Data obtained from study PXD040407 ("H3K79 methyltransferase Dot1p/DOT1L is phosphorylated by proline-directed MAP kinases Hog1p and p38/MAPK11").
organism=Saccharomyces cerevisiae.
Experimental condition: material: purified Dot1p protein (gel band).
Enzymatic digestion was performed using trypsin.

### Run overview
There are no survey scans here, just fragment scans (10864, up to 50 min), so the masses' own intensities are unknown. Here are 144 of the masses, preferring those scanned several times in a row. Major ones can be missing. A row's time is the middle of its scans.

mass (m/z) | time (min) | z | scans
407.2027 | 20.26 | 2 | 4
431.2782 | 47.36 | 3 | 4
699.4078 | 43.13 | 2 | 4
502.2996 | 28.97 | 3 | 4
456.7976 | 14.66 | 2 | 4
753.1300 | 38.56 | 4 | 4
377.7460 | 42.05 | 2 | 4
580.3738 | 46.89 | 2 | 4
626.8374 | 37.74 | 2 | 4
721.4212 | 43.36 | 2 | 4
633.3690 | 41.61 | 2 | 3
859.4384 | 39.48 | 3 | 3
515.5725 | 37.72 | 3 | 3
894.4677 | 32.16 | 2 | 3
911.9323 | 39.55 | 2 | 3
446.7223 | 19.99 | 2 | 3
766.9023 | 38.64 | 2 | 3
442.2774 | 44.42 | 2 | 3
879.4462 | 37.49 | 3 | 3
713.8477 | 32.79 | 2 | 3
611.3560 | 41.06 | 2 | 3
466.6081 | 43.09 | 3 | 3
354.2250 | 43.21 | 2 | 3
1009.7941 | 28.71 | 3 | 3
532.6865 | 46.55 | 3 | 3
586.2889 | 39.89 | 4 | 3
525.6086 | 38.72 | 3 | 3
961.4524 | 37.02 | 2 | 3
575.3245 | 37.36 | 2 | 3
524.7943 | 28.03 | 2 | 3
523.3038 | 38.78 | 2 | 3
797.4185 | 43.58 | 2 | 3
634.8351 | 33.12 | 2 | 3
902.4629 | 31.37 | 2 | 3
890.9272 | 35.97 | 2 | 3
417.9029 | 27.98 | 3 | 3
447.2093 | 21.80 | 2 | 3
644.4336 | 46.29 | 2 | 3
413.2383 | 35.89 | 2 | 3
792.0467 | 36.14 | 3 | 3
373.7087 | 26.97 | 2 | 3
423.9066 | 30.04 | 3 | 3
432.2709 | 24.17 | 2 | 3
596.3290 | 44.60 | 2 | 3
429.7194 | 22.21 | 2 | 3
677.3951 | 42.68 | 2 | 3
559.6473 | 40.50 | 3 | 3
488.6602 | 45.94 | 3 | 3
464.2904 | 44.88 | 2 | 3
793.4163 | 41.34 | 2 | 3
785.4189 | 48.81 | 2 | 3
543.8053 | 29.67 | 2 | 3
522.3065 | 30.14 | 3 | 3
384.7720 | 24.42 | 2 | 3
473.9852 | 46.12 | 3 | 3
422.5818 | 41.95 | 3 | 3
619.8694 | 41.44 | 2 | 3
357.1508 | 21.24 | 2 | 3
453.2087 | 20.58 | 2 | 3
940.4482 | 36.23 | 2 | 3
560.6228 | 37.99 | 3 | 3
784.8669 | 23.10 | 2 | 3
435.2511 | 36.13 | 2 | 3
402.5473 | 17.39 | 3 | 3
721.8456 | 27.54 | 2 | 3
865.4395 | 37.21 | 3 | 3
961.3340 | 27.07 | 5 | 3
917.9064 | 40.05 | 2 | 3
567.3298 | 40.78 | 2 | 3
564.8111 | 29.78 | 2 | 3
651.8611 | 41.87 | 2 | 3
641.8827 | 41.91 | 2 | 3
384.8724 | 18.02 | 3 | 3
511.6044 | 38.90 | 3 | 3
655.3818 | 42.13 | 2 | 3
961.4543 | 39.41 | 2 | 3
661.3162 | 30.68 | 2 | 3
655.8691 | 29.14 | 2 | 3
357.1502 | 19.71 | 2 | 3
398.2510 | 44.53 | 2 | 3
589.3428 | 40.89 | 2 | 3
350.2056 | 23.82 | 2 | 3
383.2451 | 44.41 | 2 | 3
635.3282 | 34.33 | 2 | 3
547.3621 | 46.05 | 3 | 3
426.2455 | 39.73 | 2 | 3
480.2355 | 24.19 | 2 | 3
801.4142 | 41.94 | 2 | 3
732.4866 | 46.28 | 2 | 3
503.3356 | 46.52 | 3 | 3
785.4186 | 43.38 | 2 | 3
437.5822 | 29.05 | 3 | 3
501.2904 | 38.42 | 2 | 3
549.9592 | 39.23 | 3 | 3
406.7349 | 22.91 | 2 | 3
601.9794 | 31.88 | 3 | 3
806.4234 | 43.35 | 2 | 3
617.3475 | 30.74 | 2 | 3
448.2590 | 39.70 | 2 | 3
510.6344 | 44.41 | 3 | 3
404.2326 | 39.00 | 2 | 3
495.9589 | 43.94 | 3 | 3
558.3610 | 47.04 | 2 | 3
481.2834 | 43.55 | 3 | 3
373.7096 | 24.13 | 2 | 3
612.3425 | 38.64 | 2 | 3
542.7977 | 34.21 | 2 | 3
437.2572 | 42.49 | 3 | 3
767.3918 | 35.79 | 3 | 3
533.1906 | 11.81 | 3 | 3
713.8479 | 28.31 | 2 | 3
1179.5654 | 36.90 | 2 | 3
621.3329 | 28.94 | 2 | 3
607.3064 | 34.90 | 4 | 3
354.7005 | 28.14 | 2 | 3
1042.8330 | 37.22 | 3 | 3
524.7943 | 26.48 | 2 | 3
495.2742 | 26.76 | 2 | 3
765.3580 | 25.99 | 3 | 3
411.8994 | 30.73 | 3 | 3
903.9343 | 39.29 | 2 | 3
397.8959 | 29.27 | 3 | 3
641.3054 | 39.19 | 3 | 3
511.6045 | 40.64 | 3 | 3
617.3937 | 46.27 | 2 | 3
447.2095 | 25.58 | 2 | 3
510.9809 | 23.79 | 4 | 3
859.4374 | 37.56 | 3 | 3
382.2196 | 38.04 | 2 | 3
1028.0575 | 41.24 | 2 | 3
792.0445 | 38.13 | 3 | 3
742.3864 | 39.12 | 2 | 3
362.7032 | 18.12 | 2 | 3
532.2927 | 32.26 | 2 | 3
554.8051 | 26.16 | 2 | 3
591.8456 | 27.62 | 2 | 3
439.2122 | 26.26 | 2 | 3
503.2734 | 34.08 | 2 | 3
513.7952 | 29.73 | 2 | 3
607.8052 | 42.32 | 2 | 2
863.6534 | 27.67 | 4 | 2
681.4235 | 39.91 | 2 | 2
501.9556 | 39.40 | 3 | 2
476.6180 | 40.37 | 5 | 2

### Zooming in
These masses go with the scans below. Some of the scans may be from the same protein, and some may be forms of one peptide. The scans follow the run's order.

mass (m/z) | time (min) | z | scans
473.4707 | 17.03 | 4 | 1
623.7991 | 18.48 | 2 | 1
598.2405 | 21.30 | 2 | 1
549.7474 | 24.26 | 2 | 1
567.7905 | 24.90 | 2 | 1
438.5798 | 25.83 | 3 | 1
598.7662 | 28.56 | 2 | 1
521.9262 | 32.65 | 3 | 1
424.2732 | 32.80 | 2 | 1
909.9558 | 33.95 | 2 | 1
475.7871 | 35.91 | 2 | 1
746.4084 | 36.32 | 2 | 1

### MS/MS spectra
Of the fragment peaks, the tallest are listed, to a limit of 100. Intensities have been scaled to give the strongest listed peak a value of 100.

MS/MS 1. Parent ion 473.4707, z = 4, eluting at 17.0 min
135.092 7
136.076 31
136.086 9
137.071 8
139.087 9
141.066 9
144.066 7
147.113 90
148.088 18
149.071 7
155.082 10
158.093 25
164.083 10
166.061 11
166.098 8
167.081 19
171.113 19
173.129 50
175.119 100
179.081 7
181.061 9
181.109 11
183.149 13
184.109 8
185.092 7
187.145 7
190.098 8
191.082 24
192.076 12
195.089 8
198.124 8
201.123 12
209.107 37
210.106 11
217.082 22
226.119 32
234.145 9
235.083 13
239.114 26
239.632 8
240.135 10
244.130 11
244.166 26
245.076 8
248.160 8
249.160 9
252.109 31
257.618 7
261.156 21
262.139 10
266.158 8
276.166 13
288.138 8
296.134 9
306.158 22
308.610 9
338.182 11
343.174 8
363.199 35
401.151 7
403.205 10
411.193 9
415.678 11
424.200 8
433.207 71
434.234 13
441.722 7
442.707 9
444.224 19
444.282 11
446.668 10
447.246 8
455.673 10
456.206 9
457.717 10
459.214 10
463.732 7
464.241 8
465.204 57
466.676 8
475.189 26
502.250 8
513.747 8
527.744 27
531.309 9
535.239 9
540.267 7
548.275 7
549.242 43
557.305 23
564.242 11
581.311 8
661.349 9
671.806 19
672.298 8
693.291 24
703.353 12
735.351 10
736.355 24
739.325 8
Match: RYNDDRPHSSNNASTR picked at isotope +1
Confidence: 98%
Protein: Histone-lysine N-methyltransferase, H3 lysine-4 specific (SET1, P38827)
Marked peaks:
- 136.076: imm(Y)
- 158.093: y1-NH3
- 175.119: y1
- 209.107: y4-NH3++
- 276.166: y2
- 363.199: y3
- 434.234: y4
- 459.214: b7++
- 527.744: b8++
- 548.275: y5
- 549.242: b4
- 671.806: b11++

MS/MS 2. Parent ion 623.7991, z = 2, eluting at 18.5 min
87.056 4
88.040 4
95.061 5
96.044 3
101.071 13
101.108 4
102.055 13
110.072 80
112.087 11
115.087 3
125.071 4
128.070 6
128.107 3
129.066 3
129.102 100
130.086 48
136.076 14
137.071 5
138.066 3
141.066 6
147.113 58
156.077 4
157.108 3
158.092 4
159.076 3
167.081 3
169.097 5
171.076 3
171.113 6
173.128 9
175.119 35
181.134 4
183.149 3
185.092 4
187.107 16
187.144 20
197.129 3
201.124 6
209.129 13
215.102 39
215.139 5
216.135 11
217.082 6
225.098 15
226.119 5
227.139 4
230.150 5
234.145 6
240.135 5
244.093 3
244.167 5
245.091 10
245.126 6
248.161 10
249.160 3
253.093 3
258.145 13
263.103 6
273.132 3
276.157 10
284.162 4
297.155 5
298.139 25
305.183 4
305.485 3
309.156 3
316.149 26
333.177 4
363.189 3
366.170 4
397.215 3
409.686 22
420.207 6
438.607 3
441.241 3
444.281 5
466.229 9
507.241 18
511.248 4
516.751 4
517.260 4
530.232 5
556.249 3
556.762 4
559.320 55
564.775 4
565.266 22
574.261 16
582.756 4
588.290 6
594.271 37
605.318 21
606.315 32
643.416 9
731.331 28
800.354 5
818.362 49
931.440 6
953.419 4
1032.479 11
Match: VDTLSHSSGSEK
Confidence: 99%
Protein: Histone-lysine N-methyltransferase, H3 lysine-4 specific (SET1, P38827)
Marked peaks:
- 88.040: imm(D)
- 101.108: imm(K)
- 102.055: imm(E)
- 110.072: imm(H)
- 129.102: y1-H2O
- 130.086: y1-NH3
- 147.113: y1
- 173.128: int. LS-CO
- 187.107: a2
- 187.144: int. TL-CO
- 197.129: int. TL-H2O
- 201.124: int. LS
- 215.102: b2
- 215.139: int. TL
- 217.082: int. DT
- 225.098: int. SH
- 258.145: y2-H2O
- 276.157: y2
- 298.139: b3-H2O
- 316.149: b3
- 363.189: y3
- 366.170: y7++
- 409.686: y8++
- 420.207: y4
- 466.229: y9++
- 507.241: y5
- 516.751: y10++
- 565.266: y11-H2O++
- 574.261: y11++
- 594.271: y6
- 731.331: y7
- 800.354: y8-H2O
- 818.362: y8
- 931.440: y9
- 953.419: b10-H2O
- 1032.479: y10

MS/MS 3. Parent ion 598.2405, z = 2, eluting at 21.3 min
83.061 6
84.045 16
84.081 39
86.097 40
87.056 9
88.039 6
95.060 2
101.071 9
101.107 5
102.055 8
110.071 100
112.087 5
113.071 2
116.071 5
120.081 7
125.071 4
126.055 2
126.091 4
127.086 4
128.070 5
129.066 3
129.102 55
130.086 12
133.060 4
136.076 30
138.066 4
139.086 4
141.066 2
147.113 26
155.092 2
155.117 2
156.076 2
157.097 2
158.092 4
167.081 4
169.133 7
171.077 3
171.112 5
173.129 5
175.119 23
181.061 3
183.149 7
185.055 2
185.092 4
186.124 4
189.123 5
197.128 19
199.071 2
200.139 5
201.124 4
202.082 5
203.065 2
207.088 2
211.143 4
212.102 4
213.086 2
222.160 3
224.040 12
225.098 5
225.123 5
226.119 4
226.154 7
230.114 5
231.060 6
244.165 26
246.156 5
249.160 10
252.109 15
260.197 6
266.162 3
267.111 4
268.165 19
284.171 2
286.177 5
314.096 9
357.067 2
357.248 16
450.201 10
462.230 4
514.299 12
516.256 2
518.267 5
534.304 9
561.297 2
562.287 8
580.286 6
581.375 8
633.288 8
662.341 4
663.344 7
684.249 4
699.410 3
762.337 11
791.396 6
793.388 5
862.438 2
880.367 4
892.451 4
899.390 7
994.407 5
Match: none found

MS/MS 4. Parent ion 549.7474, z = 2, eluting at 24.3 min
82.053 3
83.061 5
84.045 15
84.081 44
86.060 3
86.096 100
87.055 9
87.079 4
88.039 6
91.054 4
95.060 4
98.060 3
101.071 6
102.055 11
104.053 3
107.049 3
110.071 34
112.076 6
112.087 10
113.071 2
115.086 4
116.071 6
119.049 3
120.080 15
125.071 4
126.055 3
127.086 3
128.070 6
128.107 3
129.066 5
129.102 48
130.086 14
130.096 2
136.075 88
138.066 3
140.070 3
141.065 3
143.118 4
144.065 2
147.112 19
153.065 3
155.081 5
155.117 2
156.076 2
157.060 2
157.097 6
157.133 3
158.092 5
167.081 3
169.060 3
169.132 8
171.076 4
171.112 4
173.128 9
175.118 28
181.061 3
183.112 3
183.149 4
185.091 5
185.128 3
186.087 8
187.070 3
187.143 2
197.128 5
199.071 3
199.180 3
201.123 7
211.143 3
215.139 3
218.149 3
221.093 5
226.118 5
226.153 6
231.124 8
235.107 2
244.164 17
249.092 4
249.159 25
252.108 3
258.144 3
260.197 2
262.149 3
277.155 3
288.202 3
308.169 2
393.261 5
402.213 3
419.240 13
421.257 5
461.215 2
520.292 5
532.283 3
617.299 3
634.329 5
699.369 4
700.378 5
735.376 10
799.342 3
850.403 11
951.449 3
Match: M(ox)TDTNTPFR
Confidence: 90%
Protein: General negative regulator of transcription subunit 1 (CDC39, P25655)
Marked peaks:
- 87.055: imm(N)
- 88.039: imm(D)
- 104.053: imm(M)
- 112.087: imm(R-NH3)
- 120.080: imm(F)
- 158.092: y1-NH3
- 175.118: y1
- 185.091: b2-CH4SO
- 221.093: a2
- 249.092: b2
- 402.213: y3-NH3
- 419.240: y3
- 617.299: y5-NH3
- 634.329: y5
- 735.376: y6
- 850.403: y7
- 951.449: y8

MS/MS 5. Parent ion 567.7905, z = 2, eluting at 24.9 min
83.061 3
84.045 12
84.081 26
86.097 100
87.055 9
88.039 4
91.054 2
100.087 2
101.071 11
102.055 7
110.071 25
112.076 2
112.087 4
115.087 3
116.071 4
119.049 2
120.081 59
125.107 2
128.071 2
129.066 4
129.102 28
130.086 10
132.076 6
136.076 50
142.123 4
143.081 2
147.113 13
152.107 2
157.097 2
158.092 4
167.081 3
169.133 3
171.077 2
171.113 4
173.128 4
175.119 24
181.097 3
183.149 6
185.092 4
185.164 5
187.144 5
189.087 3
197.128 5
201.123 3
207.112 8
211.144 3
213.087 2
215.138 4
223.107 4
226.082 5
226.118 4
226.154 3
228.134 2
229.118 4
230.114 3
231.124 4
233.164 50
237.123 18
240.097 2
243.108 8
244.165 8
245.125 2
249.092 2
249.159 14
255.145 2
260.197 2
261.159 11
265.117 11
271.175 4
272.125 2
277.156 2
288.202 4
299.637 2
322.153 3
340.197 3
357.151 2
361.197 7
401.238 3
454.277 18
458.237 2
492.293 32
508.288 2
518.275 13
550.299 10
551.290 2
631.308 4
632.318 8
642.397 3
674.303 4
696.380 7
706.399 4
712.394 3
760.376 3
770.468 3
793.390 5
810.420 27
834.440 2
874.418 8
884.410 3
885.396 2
Match: FINQNPVM(ox)R
Confidence: 99%
Protein: SED5-binding protein 3 (SFB3, P38810)
Marked peaks:
- 84.045: imm(Q-NH3)
- 86.097: imm(L/I)
- 87.055: imm(N)
- 101.071: imm(Q)
- 112.087: imm(R-NH3)
- 120.081: imm(F)
- 158.092: y1-NH3
- 175.119: y1
- 233.164: a2
- 261.159: b2
- 322.153: y2
- 357.151: int. NQN
- 454.277: y4-CH4SO
- 518.275: y4
- 632.318: y5
- 696.380: y6-CH4SO
- 760.376: y6
- 810.420: y7-CH4SO
- 874.418: y7

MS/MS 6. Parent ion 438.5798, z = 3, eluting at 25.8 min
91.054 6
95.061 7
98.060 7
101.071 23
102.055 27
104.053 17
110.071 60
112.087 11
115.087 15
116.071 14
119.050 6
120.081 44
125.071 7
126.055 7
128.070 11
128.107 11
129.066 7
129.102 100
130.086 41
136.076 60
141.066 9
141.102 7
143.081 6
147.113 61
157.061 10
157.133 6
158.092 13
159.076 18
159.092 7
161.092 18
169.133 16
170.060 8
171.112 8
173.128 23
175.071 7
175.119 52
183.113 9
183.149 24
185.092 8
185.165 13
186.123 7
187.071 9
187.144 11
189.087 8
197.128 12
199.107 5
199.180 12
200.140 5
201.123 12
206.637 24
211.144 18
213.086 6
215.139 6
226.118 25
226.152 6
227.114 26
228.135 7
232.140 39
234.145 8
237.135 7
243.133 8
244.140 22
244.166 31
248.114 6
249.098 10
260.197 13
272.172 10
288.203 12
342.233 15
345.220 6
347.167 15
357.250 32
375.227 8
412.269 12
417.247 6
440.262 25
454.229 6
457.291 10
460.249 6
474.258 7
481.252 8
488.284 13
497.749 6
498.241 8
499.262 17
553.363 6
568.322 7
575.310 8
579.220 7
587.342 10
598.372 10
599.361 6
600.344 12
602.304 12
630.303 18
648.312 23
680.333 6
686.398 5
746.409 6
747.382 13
Match: SRPVQEM(ox)IPLK
Confidence: 99%
Protein: General negative regulator of transcription subunit 1 (CDC39, P25655)
Marked peaks:
- 101.071: imm(Q)
- 102.055: imm(E)
- 104.053: imm(M)
- 112.087: imm(R-NH3)
- 129.102: y1-H2O
- 130.086: y1-NH3
- 147.113: y1
- 227.114: b2-NH3
- 244.140: b2
- 260.197: y2
- 357.250: y3
- 412.269: a4
- 417.247: prec-CH4SO+++
- 440.262: b4
- 568.322: b5
- 575.310: b10-H2O++
- 600.344: y5-NH3
- 680.333: b6-NH3
- 746.409: y6

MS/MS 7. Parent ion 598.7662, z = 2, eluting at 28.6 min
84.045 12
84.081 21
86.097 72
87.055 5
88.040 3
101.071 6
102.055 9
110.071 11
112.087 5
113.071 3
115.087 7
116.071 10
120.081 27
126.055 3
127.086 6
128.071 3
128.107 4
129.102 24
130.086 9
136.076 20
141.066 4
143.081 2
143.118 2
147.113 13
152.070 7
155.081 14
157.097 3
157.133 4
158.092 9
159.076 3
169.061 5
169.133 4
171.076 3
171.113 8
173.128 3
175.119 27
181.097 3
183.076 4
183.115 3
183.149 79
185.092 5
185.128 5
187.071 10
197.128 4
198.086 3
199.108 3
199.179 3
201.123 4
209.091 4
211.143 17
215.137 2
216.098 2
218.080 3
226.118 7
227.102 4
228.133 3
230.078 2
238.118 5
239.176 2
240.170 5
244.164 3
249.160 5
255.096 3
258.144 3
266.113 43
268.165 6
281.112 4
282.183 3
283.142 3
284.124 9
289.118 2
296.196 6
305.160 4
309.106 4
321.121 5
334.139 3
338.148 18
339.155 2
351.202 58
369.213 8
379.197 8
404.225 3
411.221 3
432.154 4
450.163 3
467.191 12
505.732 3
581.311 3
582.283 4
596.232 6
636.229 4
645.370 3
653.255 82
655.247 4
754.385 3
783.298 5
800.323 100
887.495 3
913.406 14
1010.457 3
Match: no reliable match

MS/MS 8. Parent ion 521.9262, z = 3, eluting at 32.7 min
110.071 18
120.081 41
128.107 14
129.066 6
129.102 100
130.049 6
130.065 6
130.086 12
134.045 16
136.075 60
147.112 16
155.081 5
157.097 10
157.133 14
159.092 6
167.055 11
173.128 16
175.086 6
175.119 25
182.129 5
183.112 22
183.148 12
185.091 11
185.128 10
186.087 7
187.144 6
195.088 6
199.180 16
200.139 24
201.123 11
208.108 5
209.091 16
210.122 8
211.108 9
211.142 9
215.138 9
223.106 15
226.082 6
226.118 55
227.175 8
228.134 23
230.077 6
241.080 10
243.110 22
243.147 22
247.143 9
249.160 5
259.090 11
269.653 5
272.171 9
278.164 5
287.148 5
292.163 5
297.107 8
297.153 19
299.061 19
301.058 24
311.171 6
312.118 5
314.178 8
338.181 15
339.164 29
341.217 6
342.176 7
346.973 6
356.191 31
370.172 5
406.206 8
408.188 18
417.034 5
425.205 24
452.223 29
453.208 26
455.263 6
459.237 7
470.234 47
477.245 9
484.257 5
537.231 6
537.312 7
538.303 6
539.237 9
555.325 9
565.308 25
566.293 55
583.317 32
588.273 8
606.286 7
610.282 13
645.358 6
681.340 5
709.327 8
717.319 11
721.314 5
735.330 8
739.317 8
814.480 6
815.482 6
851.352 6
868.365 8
Match: no confident match

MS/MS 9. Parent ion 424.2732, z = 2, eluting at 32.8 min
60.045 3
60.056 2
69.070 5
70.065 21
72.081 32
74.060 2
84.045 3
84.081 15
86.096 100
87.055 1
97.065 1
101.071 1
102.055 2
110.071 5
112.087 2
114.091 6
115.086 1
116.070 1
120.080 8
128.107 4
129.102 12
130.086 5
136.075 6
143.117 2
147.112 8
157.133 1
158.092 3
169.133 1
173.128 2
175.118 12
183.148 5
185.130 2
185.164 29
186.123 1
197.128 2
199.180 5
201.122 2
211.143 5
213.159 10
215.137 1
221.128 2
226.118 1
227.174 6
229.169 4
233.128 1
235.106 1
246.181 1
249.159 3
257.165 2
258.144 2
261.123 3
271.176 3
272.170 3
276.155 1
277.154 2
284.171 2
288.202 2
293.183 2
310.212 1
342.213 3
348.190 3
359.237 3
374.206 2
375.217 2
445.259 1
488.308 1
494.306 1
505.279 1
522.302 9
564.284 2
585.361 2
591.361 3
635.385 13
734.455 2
Match: IVIYALR
Confidence: 99%
Protein: Histone-lysine N-methyltransferase, H3 lysine-4 specific (SET1, P38827)
Marked peaks:
- 72.081: imm(V)
- 86.096: imm(L/I)
- 112.087: imm(R-NH3)
- 136.075: imm(Y)
- 157.133: int. AL-CO
- 158.092: y1-NH3
- 175.118: y1
- 185.130: int. AL
- 185.164: a2
- 213.159: b2
- 235.106: int. YA
- 249.159: int. IY-CO
- 271.176: y2-NH3
- 277.154: int. IY
- 288.202: y2
- 342.213: y3-NH3
- 348.190: int. IYA
- 359.237: y3
- 505.279: y4-NH3
- 522.302: y4
- 635.385: y5
- 734.455: y6

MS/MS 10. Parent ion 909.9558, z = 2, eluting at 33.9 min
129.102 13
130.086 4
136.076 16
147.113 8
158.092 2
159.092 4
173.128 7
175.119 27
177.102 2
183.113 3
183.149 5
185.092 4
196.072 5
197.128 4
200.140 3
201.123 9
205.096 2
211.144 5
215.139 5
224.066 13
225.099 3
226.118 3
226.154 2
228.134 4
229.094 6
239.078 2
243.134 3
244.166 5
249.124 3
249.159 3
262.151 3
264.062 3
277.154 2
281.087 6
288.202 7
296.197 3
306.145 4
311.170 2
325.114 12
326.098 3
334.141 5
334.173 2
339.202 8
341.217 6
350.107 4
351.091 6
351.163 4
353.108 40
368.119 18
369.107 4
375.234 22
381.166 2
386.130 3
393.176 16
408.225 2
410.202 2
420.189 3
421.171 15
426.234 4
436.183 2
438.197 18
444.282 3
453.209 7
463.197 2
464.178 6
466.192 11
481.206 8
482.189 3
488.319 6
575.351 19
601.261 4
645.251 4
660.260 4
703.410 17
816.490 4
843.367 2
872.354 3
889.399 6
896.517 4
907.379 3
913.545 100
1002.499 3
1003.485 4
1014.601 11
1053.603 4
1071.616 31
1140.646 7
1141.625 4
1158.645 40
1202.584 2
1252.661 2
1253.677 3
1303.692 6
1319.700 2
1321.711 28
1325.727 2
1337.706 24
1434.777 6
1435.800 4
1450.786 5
Match: ISLSSESILYNNSYTK
Confidence: 35%
Protein: Inactive deaminase YBR284W (YBR284W, P38150), if the peptide is right
Marked peaks:
- 129.102: y1-H2O
- 130.086: y1-NH3
- 136.076: imm(Y)
- 147.113: y1
- 173.128: a2
- 183.113: b2-H2O
- 201.123: b2
- 296.197: b3-H2O
- 889.399: y7
- 1002.499: y8
- 1202.584: y10

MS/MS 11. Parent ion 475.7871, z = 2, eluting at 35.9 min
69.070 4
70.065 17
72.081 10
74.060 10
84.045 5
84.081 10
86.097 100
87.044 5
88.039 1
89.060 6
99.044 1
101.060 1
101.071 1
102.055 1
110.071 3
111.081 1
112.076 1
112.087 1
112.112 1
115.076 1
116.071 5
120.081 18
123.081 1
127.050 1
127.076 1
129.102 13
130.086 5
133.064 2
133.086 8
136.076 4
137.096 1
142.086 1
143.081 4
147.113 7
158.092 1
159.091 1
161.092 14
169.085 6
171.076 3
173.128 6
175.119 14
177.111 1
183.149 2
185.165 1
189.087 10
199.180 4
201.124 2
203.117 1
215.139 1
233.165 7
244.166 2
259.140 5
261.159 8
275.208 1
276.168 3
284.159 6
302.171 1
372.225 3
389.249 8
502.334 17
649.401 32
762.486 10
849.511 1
Match: TSIFLLTR
Confidence: 99%
Protein: Vacuolar membrane protein PEP3 (PEP3, P27801)
Marked peaks:
- 74.060: a1
- 86.097: imm(L/I)
- 112.087: imm(R-NH3)
- 120.081: imm(F)
- 158.092: y1-NH3
- 161.092: a2
- 171.076: b2-H2O
- 173.128: int. SI-CO
- 175.119: y1
- 189.087: b2
- 201.124: int. SI
- 215.139: int. LT
- 233.165: int. IF-CO
- 259.140: y2-NH3
- 261.159: int. IF
- 276.168: y2
- 284.159: b3-H2O
- 302.171: b3
- 372.225: y3-NH3
- 389.249: y3
- 502.334: y4
- 649.401: y5
- 762.486: y6
- 849.511: y7

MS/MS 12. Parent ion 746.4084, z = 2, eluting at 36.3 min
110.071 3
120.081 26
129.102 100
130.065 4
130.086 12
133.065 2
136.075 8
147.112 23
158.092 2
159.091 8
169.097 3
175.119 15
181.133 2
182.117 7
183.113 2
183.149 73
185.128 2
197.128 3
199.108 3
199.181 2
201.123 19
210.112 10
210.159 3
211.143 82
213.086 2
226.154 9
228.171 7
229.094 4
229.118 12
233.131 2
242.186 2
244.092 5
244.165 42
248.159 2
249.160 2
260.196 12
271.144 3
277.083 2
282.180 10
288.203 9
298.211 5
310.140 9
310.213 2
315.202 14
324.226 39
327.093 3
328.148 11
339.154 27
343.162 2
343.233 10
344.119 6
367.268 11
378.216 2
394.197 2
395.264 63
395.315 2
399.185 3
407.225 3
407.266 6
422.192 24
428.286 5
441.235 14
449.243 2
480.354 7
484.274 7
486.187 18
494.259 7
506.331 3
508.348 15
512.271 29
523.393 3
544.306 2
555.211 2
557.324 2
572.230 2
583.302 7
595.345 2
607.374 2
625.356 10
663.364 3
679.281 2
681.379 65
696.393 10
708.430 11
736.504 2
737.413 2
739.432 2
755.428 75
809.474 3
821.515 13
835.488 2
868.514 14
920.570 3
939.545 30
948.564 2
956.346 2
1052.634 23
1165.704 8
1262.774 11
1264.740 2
Match: VENNDVITTVFIK
Confidence: 90%
Protein: General negative regulator of transcription subunit 1 (CDC39, P25655)
Marked peaks:
- 120.081: imm(F)
- 129.102: y1-H2O
- 130.086: y1-NH3
- 147.112: y1
- 201.123: a2
- 229.118: b2
- 242.186: y2-H2O
- 260.196: y2
- 343.162: b3
- 407.266: y3
- 506.331: y4
- 555.211: b5-NH3
- 572.230: b5
- 607.374: y5
- 708.430: y6
- 737.413: prec-H2O++
- 821.515: y7
- 920.570: y8
Probably co-isolated: KVPLIAIPTELAPK [z=2] - b2 228.171, y2 244.165, y3 315.202, y4 428.286, y7 755.428, y8 868.514, y9 939.545, y10 1052.634, y12 1262.774

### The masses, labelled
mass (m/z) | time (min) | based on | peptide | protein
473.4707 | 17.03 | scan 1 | RYNDDRPHSSNNASTR picked at isotope +1 | SET1
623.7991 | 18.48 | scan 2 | VDTLSHSSGSEK | SET1
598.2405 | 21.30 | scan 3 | unknown | -
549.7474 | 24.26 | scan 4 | M(ox)TDTNTPFR | CDC39
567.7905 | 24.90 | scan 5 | FINQNPVM(ox)R | SFB3
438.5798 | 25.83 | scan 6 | SRPVQEM(ox)IPLK | CDC39
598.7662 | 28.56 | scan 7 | unknown | -
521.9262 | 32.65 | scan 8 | unknown | -
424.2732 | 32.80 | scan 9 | IVIYALR | SET1
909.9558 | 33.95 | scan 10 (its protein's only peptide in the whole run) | ISLSSESILYNNSYTK (only a guess) | YBR284W, if the peptide is right (rests on one peptide)
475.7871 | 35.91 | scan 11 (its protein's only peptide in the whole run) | TSIFLLTR | PEP3 (rests on one peptide)
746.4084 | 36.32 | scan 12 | VENNDVITTVFIK | CDC39

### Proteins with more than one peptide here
- Scans 1, 2 and 9: 3 peptides of Histone-lysine N-methyltransferase, H3 lysine-4 specific (SET1, P38827). These scans cover residues 60-75, 394-405 and 1036-1042 of its 1080 residues.
- Scans 4, 6 and 12: 3 peptides of General negative regulator of transcription subunit 1 (CDC39, P25655). These scans cover residues 521-529, 755-765 and 1586-1598 of its 2108 residues.